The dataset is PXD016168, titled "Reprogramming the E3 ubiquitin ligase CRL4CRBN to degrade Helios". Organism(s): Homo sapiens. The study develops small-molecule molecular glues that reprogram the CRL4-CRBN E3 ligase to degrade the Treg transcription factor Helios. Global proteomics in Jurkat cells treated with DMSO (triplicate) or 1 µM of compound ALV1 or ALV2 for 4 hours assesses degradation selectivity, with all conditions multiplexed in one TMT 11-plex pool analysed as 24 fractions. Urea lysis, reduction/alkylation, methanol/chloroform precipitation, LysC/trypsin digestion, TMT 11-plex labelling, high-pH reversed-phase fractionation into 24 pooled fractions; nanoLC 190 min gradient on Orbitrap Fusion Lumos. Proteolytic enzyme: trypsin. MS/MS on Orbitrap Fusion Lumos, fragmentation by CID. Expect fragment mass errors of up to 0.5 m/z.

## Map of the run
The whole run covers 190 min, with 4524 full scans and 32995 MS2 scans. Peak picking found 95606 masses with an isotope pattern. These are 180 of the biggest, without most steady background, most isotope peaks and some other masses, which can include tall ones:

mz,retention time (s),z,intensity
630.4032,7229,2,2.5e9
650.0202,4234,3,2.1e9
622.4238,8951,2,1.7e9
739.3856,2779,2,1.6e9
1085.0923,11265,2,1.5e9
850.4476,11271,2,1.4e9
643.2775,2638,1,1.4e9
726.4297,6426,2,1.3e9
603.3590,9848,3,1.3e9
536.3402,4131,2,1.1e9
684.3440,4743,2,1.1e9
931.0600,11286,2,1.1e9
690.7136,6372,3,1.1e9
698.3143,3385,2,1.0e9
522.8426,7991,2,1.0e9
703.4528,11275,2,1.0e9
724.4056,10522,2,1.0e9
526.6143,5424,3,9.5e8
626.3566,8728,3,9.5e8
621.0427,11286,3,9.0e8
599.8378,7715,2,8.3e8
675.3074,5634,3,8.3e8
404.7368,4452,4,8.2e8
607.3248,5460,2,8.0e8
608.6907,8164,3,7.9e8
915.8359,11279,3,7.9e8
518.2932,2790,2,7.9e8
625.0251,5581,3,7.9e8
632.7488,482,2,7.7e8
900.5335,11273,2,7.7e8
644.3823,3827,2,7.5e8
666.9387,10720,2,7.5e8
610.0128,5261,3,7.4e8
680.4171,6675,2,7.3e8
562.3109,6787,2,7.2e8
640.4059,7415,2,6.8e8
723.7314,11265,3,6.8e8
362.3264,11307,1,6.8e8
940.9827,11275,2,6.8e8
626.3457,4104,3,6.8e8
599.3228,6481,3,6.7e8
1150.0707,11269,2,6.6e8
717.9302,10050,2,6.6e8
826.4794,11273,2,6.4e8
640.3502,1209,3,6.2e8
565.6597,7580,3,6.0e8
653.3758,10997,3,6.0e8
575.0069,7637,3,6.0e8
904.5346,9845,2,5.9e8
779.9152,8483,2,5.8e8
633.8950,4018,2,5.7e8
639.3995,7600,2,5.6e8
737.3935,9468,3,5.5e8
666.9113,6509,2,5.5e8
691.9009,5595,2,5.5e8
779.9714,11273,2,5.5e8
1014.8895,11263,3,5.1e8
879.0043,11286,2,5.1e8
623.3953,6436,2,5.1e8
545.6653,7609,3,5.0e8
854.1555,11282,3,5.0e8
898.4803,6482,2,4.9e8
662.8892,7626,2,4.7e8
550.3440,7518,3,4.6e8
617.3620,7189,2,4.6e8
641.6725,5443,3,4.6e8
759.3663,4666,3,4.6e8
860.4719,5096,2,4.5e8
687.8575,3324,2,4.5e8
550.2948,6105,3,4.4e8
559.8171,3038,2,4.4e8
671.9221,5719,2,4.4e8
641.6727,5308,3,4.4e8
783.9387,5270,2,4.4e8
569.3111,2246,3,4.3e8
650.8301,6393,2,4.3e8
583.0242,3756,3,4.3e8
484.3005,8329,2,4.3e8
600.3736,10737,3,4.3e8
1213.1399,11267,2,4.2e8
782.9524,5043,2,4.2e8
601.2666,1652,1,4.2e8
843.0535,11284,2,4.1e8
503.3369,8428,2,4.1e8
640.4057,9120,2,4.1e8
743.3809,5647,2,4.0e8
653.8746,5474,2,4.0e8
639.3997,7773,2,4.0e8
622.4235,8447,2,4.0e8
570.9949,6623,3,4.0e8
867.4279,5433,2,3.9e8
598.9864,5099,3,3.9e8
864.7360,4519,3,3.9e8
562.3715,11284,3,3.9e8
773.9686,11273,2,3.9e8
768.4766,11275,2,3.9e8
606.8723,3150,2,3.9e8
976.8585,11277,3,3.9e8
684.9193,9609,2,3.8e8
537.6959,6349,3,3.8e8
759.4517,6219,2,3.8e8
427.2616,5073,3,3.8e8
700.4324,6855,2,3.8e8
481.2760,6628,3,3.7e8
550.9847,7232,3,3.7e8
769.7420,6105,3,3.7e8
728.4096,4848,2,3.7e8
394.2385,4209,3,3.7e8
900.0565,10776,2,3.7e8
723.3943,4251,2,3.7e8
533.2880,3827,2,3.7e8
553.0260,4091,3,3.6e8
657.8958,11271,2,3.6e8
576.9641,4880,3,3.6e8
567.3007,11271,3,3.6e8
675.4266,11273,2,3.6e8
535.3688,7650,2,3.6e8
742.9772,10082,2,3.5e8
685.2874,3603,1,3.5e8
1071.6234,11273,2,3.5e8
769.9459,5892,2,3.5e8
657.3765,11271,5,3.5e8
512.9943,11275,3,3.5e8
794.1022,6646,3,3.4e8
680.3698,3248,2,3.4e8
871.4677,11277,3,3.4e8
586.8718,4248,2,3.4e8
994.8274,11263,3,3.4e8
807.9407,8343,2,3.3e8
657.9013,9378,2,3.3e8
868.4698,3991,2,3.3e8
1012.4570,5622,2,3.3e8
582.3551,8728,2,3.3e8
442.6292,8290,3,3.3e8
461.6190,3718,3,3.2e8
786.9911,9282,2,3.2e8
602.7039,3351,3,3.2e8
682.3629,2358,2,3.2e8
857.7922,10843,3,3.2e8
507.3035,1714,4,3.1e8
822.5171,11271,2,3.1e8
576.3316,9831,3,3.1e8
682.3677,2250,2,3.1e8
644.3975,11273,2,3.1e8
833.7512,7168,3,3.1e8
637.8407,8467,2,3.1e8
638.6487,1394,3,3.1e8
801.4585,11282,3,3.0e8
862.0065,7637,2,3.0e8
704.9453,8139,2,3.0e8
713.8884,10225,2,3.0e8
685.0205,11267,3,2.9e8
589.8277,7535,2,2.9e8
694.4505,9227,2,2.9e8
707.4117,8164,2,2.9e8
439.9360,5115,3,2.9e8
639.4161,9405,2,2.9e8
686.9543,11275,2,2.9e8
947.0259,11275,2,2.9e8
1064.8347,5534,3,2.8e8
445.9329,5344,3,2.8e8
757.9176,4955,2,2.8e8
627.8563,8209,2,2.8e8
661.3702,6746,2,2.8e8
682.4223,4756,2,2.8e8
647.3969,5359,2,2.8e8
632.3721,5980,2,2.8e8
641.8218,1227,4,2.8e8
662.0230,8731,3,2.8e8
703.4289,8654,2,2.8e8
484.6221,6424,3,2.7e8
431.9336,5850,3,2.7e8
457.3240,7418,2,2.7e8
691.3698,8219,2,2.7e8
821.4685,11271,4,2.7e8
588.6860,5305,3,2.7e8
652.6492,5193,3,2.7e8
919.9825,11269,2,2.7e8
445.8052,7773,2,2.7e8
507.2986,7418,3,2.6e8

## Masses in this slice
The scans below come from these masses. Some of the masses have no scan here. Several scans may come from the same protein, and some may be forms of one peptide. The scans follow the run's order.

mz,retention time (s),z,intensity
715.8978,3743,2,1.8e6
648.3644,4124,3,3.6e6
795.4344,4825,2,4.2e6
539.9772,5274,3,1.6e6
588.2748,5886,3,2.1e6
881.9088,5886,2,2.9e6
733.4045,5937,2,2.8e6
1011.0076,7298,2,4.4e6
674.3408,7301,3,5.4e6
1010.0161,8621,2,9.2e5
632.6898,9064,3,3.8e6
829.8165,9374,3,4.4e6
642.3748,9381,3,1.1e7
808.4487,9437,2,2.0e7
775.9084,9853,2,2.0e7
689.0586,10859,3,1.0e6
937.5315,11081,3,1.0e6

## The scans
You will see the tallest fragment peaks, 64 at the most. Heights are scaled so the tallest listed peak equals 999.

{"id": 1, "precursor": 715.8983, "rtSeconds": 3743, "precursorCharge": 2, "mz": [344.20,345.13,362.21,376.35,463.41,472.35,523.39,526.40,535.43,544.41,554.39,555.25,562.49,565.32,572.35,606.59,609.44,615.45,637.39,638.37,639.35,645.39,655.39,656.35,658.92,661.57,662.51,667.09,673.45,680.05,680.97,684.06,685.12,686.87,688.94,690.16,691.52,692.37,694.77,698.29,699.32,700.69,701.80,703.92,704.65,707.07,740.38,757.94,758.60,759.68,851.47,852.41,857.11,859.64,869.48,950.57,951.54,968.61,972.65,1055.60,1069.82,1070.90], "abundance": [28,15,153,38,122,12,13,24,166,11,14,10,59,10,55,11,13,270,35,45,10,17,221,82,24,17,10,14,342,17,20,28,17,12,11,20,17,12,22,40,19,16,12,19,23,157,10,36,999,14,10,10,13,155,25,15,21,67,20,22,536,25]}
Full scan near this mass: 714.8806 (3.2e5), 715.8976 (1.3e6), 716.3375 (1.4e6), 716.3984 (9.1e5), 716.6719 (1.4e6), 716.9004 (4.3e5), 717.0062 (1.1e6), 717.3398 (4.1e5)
Shortlist:
1. NSC[Carbamidomethyl]PLTPVVSK[TMT6plex] 99%
Fragment assignments: b3-H2O (344.20), b3 (362.21), y1 (376.35), y2 (463.41), y8-H2O(2+) (526.40), y8(2+) (535.43), y3 (562.49), b5 (572.35), y9(2+) (615.45), b6-H2O (655.39), y10(2+) (658.92), b6 (673.45), precursor-H2O(2+) (707.07), y5 (758.60), y5 13C (759.68), y6 (859.64), b8 (869.48), b9-NH3 (951.54), b9 (968.61), b10 (1055.60), y8 (1069.82), y8 13C (1070.90)

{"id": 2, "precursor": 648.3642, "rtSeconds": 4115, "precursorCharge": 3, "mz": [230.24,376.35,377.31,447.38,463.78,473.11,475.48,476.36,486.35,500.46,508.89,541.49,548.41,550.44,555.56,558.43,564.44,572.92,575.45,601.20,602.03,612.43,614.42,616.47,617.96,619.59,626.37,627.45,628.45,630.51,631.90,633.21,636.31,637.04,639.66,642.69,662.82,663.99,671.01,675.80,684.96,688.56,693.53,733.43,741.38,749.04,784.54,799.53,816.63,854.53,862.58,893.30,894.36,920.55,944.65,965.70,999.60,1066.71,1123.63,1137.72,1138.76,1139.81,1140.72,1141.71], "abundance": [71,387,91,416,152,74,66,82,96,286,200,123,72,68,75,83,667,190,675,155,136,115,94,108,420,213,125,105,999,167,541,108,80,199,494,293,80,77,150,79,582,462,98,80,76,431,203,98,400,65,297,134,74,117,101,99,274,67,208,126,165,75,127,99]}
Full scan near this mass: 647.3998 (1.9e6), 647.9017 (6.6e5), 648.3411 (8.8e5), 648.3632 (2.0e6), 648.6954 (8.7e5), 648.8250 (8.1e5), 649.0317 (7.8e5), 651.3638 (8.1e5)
Shortlist:
1. [TMT6plex]-FLENEHQQLQAK[TMT6plex] 99%
Fragment assignments: y1 (376.35), y2 (447.38), y6(2+) (473.11), b6(2+) (500.46), y7(2+) (541.49), b7-H2O(2+) (555.56), y3-NH3 (558.43), b7(2+) (564.44), y3 (575.45), b8-H2O(2+) or b3 (619.59), b8(2+) (628.45), precursor-H2O(3+) (642.69), y9(2+) (662.82), b9(2+) (684.96), y4 (688.56), b4 (733.43), b10(2+) (749.04), y5-NH3 (799.53), y5 (816.63), b5 (862.58), y6 (944.65), b6 (999.60)

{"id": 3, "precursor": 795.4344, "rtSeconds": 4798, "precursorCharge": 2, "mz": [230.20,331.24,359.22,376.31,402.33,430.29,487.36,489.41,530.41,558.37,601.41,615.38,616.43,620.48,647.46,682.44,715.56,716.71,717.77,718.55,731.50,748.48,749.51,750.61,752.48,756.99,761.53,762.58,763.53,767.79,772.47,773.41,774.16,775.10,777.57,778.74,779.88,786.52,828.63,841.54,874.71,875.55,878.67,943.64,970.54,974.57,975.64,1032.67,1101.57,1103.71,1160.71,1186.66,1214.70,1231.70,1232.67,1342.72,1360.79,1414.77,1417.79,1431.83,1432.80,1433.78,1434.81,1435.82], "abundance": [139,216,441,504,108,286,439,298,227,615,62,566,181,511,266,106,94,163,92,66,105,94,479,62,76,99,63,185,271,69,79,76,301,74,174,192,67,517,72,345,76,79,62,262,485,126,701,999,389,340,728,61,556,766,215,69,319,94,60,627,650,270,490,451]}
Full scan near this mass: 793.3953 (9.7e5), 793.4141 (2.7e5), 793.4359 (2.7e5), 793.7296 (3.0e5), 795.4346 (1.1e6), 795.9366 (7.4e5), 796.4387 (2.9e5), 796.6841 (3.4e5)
Shortlist:
1. [TMT6plex]-EAGAGPEEMLK[TMT6plex] 99%
Fragment assignments: a1 (331.24), b1 (359.22), y1 (376.31), a2 (402.33), b2 (430.29), b3 (487.36), y2 (489.41), a4 (530.41), b4 (558.37), b5 (615.38), y3 (620.48), y4-H2O (731.50), y4 (749.51), y4 13C (750.61), precursor-H2O(2+) (786.52), b7 (841.54), y5 (878.67), b8 (970.54), y6 (975.64), y7 (1032.67), b9 (1101.57), y8 (1103.71), y9 (1160.71), a10 (1186.66), b10 (1214.70), y10 (1231.70), y10 13C (1232.67)

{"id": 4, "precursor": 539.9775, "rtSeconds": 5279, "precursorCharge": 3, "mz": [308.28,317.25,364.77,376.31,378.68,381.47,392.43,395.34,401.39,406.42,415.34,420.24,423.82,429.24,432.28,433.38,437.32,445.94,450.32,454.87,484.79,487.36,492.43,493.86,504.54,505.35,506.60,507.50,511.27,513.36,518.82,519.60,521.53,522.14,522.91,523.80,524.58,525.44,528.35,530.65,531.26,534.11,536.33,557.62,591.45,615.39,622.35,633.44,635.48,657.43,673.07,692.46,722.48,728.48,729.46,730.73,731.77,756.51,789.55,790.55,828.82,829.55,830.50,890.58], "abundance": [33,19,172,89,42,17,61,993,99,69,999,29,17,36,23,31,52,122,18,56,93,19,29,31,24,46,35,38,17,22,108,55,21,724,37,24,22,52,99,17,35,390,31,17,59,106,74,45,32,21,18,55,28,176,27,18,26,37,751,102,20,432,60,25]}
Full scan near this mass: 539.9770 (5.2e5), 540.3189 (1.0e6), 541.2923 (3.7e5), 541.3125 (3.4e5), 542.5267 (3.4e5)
Shortlist:
1. [TMT6plex]-QEQLTPGVVYVR 99%
Fragment assignments: b4(2+) (364.77), y7(2+) (395.34), b5(2+) (415.34), y3-NH3 (420.24), y3 (437.32), y8(2+) (445.94), b2 (487.36), precursor-H2O(3+) (534.11), y4 (536.33), b9(2+) (591.45), b3 (615.39), y5 (635.48), y6 (692.46), b11(2+) (722.48), b4 (728.48), b4 13C (729.46), y7 (789.55), y7 13C (790.55), b5 (829.55), b5 13C (830.50), y8 (890.58)

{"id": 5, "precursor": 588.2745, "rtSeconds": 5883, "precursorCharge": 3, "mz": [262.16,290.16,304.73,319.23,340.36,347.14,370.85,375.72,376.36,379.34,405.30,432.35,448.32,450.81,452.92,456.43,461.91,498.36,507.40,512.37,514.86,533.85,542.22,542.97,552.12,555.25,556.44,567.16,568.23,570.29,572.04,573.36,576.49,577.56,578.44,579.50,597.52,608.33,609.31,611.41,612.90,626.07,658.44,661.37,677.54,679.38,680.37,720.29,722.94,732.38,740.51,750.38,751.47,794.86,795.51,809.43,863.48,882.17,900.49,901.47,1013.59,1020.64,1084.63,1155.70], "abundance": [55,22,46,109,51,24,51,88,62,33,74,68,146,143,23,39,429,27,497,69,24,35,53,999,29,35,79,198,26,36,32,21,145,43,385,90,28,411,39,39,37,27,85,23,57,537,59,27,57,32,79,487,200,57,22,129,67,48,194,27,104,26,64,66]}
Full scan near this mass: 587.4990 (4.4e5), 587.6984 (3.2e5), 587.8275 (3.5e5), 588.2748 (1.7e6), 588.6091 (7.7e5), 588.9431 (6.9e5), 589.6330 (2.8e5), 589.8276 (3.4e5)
Shortlist:
1. [TMT6plex]-AFYEC[Carbamidomethyl]LAAC[Carbamidomethyl]EGSR 99%
Fragment assignments: y2 (262.16), y5(2+) (304.73), y3 (319.23), y6(2+) (340.36), y7(2+) (375.72), y8(2+) (432.35), y4 or b2 (448.32), b5(2+) (450.81), b6(2+) (507.40), y9(2+) (512.37), b7(2+) (542.97), b8(2+) (578.44), y5 (608.33), y5 13C (609.31), b3 (611.41), y11(2+) or b9(2+) (658.44), y6-H2O (661.37), y6 (679.38), y6 13C (680.37), b4 (740.51), y7 (750.38), y8 (863.48), b5 (900.49), b5 13C (901.47), b6 (1013.59), b7 (1084.63), b8 (1155.70)

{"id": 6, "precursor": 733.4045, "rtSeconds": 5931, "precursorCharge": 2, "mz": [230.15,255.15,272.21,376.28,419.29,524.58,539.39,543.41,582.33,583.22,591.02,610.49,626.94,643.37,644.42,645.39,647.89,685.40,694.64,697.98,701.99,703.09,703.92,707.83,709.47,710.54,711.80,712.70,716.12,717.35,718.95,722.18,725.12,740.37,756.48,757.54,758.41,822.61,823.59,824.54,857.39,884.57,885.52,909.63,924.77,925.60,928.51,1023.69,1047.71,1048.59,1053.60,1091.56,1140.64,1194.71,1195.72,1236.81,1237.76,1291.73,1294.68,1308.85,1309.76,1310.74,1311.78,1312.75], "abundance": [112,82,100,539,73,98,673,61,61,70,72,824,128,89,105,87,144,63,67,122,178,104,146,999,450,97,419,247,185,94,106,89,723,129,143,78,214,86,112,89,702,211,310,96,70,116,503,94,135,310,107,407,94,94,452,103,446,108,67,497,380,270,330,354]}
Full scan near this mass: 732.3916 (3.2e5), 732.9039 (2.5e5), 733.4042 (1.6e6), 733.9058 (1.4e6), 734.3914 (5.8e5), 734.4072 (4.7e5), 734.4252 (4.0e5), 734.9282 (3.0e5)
Shortlist:
1. [TMT6plex]-PSQTLQYFPR 90%
Fragment assignments: y2-NH3 (255.15), y2 (272.21), y3 (419.29), y4 (582.33), b4 (643.37), b5 (756.48), b5 13C (757.54), y6 (823.59), b6 (884.57), b7 (1047.71), b8 (1194.71), b9 (1291.73)

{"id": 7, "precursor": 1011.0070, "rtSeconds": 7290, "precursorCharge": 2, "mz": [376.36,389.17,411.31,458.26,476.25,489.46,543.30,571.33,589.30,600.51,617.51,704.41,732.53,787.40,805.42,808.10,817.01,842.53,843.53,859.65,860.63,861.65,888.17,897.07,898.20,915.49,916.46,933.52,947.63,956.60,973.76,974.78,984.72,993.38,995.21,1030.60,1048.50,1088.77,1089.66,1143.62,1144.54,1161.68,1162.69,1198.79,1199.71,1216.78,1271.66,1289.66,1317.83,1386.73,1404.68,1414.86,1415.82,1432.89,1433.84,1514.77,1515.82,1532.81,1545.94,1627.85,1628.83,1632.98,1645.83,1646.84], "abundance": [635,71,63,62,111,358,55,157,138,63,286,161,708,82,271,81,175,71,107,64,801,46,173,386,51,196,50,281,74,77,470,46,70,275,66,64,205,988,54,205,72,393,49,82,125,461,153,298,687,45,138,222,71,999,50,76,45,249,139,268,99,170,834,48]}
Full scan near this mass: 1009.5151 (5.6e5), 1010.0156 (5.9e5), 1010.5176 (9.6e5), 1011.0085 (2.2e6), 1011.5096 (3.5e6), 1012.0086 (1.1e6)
Shortlist:
1. DLC[Carbamidomethyl]SLDTQDLQDQLK[TMT6plex] 99%
Fragment assignments: y1 (376.36), b3 (389.17), b4-H2O (458.26), b4 (476.25), y2 (489.46), b5-H2O (571.33), b5 (589.30), y3-NH3 (600.51), y3 (617.51), b6 (704.41), y4 (732.53), b7-H2O (787.40), b7 (805.42), y12-H2O(2+) (808.10), y12(2+) (817.01), y5-H2O (842.53), y5-NH3 (843.53), y5 (860.63), y5 13C (861.65), y13-H2O(2+) (888.17), y13(2+) (897.07), b8-H2O (915.49), b8 (933.52), y6-NH3 (956.60), y6 (973.76), y6 13C (974.78), b9-H2O (1030.60), b9 (1048.50), y7 (1088.77), y7 13C (1089.66), b10-H2O (1143.62), b10 (1161.68), b10 13C (1162.69), y8-H2O (1198.79), y8-NH3 (1199.71), y8 (1216.78), b11-H2O (1271.66), b11 (1289.66), y9 (1317.83), b12-H2O (1386.73), b12 (1404.68), y10-H2O (1414.86), y10 (1432.89), y10 13C (1433.84), b13-H2O (1514.77), b13 (1532.81), y11 (1545.94), b14-H2O (1627.85), y12 (1632.98), b14 (1645.83), b14 13C (1646.84)

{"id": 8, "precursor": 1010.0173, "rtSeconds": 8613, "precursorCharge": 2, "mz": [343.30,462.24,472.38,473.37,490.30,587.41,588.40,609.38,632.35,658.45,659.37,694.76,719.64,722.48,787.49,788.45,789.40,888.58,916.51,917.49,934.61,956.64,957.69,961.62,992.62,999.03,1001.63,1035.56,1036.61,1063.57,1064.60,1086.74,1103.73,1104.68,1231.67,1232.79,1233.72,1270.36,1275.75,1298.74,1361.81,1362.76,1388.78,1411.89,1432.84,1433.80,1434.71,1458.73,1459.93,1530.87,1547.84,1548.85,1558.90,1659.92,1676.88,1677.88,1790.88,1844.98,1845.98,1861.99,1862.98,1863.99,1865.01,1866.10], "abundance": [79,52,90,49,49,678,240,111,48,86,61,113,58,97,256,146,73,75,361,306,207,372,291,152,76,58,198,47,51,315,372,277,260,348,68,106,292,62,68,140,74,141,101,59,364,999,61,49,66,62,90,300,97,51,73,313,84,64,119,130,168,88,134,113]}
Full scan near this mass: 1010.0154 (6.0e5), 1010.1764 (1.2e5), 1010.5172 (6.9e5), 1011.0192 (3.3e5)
Shortlist:
1. [TMT6plex]-IEDAEEFPNLAVASER 99%
Fragment assignments: b1 (343.30), y4 (462.24), b2 (472.38), b3 (587.41), b3 13C (588.40), y6 (632.35), b4 (658.45), b5 (787.49), b5 13C (788.45), a6 (888.58), b6 (916.51), y9 (956.64), y9 13C (957.69), a7 (1035.56), b7 (1063.57), y10 (1103.73), y11 (1232.79), y12 (1361.81), y13 (1432.84), b11 (1458.73), y14-NH3 (1530.87), y14 (1547.84), y15-NH3 (1659.92), y15 (1676.88), b15 (1844.98)

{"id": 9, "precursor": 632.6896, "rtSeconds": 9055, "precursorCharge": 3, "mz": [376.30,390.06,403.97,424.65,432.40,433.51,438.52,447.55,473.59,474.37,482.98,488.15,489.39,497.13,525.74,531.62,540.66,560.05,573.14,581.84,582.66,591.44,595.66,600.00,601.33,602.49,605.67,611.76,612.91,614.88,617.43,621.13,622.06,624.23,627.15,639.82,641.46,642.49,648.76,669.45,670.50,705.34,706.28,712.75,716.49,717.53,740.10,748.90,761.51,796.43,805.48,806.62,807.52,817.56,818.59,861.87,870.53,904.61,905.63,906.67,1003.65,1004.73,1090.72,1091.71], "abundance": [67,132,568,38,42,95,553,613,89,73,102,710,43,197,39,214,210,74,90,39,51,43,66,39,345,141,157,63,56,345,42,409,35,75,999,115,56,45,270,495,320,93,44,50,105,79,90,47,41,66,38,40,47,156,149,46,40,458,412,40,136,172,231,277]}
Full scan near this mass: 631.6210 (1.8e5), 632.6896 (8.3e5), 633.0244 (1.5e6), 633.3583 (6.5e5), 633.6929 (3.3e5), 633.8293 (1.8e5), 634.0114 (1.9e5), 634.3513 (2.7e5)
Shortlist:
1. [TMT6plex]-WGPVHSVSTDISLLR 99%
Fragment assignments: b5(2+) (403.97), b6(2+) (447.55), b7(2+) (497.13), b8-H2O(2+) (531.62), b8(2+) (540.66), y5 (601.33), y5 13C (602.49), precursor-H2O(3+) (627.15), a4 (641.46), b10(2+) (648.76), b4 (669.45), b11(2+) (705.34), y6 (716.49), b5 (806.62), y7 (817.56), y8 (904.61), y9 (1003.65), y10 (1090.72)

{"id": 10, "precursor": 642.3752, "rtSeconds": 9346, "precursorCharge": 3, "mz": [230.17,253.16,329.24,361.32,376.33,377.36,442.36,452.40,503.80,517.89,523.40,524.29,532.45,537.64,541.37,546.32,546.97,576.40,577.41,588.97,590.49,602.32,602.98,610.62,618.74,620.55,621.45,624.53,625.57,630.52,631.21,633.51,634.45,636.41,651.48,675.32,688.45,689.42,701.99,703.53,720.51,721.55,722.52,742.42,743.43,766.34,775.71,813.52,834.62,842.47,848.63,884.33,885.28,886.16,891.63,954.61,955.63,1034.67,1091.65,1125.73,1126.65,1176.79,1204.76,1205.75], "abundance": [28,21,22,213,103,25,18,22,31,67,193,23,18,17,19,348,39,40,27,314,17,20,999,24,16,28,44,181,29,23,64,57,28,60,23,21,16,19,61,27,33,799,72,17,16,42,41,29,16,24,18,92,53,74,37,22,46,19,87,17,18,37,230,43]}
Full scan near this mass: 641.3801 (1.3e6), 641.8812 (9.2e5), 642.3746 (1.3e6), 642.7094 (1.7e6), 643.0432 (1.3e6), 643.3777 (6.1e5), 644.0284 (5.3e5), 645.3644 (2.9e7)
Shortlist:
1. [TMT6plex]-RYPLSGMGLPTFK[TMT6plex] 99%
Fragment assignments: y4(2+) (361.32), y1 (376.33), y1 13C (377.36), b6(2+) (452.40), b7(2+) (517.89), y2 (523.40), y2 13C (524.29), b8(2+) (546.32), b9(2+) (602.98), y3 (624.53), y3 13C (625.57), b10(2+) (651.48), b11(2+) (701.99), y4-H2O (703.53), y4 (721.55), y4 13C (722.52), b12(2+) (775.71), y5 (834.62), y6 (891.63), b7 (1034.67), b8 (1091.65), b9 (1204.76), b9 13C (1205.75)

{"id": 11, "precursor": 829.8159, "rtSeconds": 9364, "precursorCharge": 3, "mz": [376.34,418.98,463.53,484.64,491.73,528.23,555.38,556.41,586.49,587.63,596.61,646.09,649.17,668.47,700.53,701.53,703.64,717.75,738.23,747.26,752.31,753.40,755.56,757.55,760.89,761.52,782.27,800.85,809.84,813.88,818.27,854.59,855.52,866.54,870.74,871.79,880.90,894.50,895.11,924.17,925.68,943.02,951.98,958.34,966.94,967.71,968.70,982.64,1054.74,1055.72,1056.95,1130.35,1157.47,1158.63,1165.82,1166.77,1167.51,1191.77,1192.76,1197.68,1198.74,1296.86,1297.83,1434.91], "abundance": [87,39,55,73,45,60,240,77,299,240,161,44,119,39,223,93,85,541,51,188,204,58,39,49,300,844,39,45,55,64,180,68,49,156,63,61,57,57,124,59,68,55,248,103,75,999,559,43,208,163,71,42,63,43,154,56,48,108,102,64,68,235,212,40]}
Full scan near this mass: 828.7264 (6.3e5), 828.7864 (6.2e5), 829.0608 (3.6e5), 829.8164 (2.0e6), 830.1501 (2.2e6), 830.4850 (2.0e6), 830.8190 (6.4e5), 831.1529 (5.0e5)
Shortlist:
1. [TMT6plex]-PLDISVAGSQVHSPGINPLK[TMT6plex] 99%
Fragment assignments: y1 (376.34), b3 (555.38), b3 13C (556.41), y3 (586.49), y9(2+) (596.61), y10(2+) (646.09), b11(2+) (649.17), b4 (668.47), y4 (700.53), y4 13C (701.53), b12(2+) (717.75), b5 (755.56), b13(2+) (760.89), y13(2+) (782.27), b6 (854.59), y6 (870.74), b16(2+) (894.50), b7 (925.68), b17(2+) (951.98), y17-H2O(2+) (958.34), y7 (967.71), y7 13C (968.70), b8 (982.64), y8 (1054.74), y8 13C (1055.72), y9 (1191.77), y9 13C (1192.76), b10 (1197.68), b11 (1296.86), b11 13C (1297.83)

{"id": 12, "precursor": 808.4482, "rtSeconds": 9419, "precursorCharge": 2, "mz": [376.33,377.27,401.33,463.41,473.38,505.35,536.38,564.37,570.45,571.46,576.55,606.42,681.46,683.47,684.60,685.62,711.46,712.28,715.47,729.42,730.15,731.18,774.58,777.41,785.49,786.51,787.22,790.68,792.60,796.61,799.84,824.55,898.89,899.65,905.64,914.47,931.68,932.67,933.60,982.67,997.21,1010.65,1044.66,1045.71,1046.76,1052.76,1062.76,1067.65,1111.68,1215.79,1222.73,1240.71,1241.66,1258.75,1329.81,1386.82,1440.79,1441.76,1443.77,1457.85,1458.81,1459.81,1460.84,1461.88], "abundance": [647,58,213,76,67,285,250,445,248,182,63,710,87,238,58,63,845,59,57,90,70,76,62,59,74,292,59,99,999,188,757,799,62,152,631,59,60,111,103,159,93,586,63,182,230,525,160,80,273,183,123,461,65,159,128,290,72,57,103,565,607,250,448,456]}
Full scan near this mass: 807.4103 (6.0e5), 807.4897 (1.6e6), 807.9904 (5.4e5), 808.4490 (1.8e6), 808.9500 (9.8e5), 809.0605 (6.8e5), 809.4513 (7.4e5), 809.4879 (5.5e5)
Shortlist:
1. [TMT6plex]-GNYFLWTEK[TMT6plex] 99%
Fragment assignments: y1 (376.33), y1 13C (377.27), b2 (401.33), y2 (505.35), a3 (536.38), b3 (564.37), y3 (606.42), a4 (683.47), b4 (711.46), b4 13C (712.28), y4-H2O (774.58), y4 (792.60), precursor-H2O(2+) (799.84), b5 (824.55), y5 (905.64), a6 (982.67), b6 (1010.65), y6 (1052.76), b7 (1111.68), y7 (1215.79), b8-H2O (1222.73), b8 (1240.71), b8 13C (1241.66), y8 (1329.81)

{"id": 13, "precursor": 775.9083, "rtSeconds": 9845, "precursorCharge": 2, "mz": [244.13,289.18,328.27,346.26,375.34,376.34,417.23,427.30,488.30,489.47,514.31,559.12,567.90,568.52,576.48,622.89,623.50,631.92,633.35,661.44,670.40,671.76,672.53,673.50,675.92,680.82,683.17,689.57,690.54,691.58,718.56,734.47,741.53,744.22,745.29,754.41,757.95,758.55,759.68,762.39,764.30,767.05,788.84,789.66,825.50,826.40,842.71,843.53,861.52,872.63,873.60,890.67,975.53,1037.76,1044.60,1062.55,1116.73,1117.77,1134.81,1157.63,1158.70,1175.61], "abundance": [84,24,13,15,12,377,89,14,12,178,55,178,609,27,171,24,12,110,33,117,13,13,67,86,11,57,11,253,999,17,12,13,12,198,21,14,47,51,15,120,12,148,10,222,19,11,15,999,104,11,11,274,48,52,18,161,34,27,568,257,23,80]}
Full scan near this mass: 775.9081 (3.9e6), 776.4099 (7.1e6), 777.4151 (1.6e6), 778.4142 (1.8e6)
Shortlist:
1. [Acetyl]-MDQPFTVNSLK[TMT6plex] 99%
Fragment assignments: b2 (289.18), y1 (376.34), b3 (417.23), y2 (489.47), b4 (514.31), y8-H2O(2+) (559.12), y8(2+) (567.90), y3 (576.48), y9-H2O(2+) (622.89), y9(2+) (631.92), a5 (633.35), b5 (661.44), y4-H2O (672.53), y4-NH3 (673.50), y10(2+) (689.57), y4 (690.54), y4 13C (691.58), b6 (762.39), precursor-H2O(2+) (767.05), y5 (789.66), b7-H2O (843.53), b7 (861.52), y6 (890.67), b8 (975.53), y7 (1037.76), b9 (1062.55), y8-H2O (1116.73), y8 (1134.81), b10-H2O (1157.63), b10 (1175.61)

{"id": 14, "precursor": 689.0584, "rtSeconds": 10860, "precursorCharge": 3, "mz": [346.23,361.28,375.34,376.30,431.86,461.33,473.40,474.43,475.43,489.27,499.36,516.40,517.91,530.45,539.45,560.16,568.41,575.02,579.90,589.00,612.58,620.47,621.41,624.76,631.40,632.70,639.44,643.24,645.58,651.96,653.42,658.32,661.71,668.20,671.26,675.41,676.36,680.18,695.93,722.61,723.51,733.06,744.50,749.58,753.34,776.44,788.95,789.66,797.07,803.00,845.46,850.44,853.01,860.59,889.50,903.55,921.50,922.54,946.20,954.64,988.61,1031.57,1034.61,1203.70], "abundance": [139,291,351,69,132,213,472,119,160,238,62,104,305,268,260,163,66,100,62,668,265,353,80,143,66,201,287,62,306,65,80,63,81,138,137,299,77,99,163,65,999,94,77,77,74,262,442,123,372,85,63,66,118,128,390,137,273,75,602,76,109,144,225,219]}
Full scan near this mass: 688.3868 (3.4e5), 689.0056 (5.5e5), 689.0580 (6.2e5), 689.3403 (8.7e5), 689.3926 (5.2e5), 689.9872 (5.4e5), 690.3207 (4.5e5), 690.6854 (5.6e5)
Shortlist:
1. [TMT6plex]-VGLIHISQVISEVDGNR 99%
Fragment assignments: y3 (346.23), b5(2+) (375.34), b6(2+) (431.86), y4 (461.33), b7(2+) (475.43), b3 (499.36), b8-H2O(2+) (530.45), b8(2+) (539.45), b9(2+) (589.00), b4 (612.58), b10(2+) (645.58), b11-H2O(2+) (680.18), b12-H2O(2+) (744.50), b5 (749.58), y7 (776.44), b13(2+) (803.00), y8 (889.50), b16(2+) (946.20), y9 (988.61), y11 (1203.70)

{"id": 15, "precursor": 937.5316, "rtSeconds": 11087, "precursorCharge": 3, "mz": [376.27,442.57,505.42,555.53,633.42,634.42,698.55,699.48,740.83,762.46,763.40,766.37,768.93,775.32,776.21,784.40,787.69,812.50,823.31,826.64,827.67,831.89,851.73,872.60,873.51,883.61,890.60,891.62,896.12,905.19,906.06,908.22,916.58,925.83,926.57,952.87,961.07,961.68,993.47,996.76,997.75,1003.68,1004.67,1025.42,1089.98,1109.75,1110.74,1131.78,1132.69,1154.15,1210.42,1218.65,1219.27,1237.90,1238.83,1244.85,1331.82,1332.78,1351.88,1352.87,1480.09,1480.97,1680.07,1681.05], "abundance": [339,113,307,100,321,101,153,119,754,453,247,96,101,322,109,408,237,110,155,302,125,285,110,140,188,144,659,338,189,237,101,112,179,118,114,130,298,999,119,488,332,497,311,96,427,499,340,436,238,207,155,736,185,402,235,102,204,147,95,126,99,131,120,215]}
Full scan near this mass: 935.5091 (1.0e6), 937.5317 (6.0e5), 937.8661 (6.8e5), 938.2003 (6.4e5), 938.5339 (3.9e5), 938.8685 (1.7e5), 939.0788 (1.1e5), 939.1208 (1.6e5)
Shortlist:
1. [TMT6plex]-VQQLQGLLQNQSLQLQEQEK[TMT6plex] 99%
Fragment assignments: y1 (376.27), b6(2+) (442.57), y2 (505.42), b8(2+) (555.53), y3 (633.42), y3 13C (634.42), b4 (698.55), b11(2+) (740.83), y4 (762.46), y4 13C (763.40), b12-H2O(2+) (775.32), b12(2+) (784.40), y11(2+) (787.69), b5 (826.64), b5 13C (827.67), y12(2+) (851.73), y5-H2O (872.60), y5-NH3 (873.51), b6 (883.61), y5 (890.60), y5 13C (891.62), y13(2+) (908.22), b15(2+) (961.07), y15(2+) (993.47), b7 (996.76), b7 13C (997.75), y6 (1003.68), y6 13C (1004.67), b16(2+) (1025.42), b17(2+) (1089.98), b8 (1109.75), b8 13C (1110.74), y7 (1131.78), y7 13C (1132.69), b19(2+) (1218.65), b9 (1237.90), b9 13C (1238.83), y8 (1244.85), y9 (1331.82), y9 13C (1332.78), b10 (1351.88), b11 (1480.09), b13 (1680.07)

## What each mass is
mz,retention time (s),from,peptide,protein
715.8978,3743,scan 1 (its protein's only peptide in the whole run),NSC[Carbamidomethyl]PLTPVVSK[TMT6plex],MRM1 (rests on one peptide)
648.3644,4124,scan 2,[TMT6plex]-FLENEHQQLQAK[TMT6plex],TRAF3IP3
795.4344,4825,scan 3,[TMT6plex]-EAGAGPEEMLK[TMT6plex],BCL9
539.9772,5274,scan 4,[TMT6plex]-QEQLTPGVVYVR,NIFK
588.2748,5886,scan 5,[TMT6plex]-AFYEC[Carbamidomethyl]LAAC[Carbamidomethyl]EGSR,CRTAP
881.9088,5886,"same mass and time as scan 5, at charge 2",[TMT6plex]-AFYEC[Carbamidomethyl]LAAC[Carbamidomethyl]EGSR,CRTAP
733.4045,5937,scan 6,[TMT6plex]-PSQTLQYFPR,BCL9
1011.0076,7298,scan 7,DLC[Carbamidomethyl]SLDTQDLQDQLK[TMT6plex],TRAF3IP3
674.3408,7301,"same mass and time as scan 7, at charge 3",DLC[Carbamidomethyl]SLDTQDLQDQLK[TMT6plex],TRAF3IP3
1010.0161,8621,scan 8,[TMT6plex]-IEDAEEFPNLAVASER,SECISBP2
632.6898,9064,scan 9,[TMT6plex]-WGPVHSVSTDISLLR,SECISBP2
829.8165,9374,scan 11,[TMT6plex]-PLDISVAGSQVHSPGINPLK[TMT6plex],BCL9
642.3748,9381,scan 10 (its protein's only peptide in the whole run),[TMT6plex]-RYPLSGMGLPTFK[TMT6plex],AGPS (rests on one peptide)
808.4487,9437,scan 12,[TMT6plex]-GNYFLWTEK[TMT6plex],GRAP2
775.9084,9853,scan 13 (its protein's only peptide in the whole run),[Acetyl]-MDQPFTVNSLK[TMT6plex],STAMBPL1 (rests on one peptide)
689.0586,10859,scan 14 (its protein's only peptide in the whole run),[TMT6plex]-VGLIHISQVISEVDGNR,CDC6 (rests on one peptide)
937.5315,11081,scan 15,[TMT6plex]-VQQLQGLLQNQSLQLQEQEK[TMT6plex],TRAF3IP3

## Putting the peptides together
- Scans 2, 7 and 15: 3 peptides of TRAF3-interacting JNK-activating modulator (TRAF3IP3, Q9Y228). These scans cover residues 366-377, 386-400 and 413-432 of its 551 residues.
- Scans 3, 6 and 11: 3 peptides of B-cell CLL/lymphoma 9 protein (BCL9, O00512). These scans cover residues 739-749, 845-864 and 1245-1254 of its 1426 residues.
- Scans 8 and 9: 2 peptides of Selenocysteine insertion sequence-binding protein 2 (SECISBP2, Q96T21). These scans cover residues 242-256 and 403-418 of its 854 residues.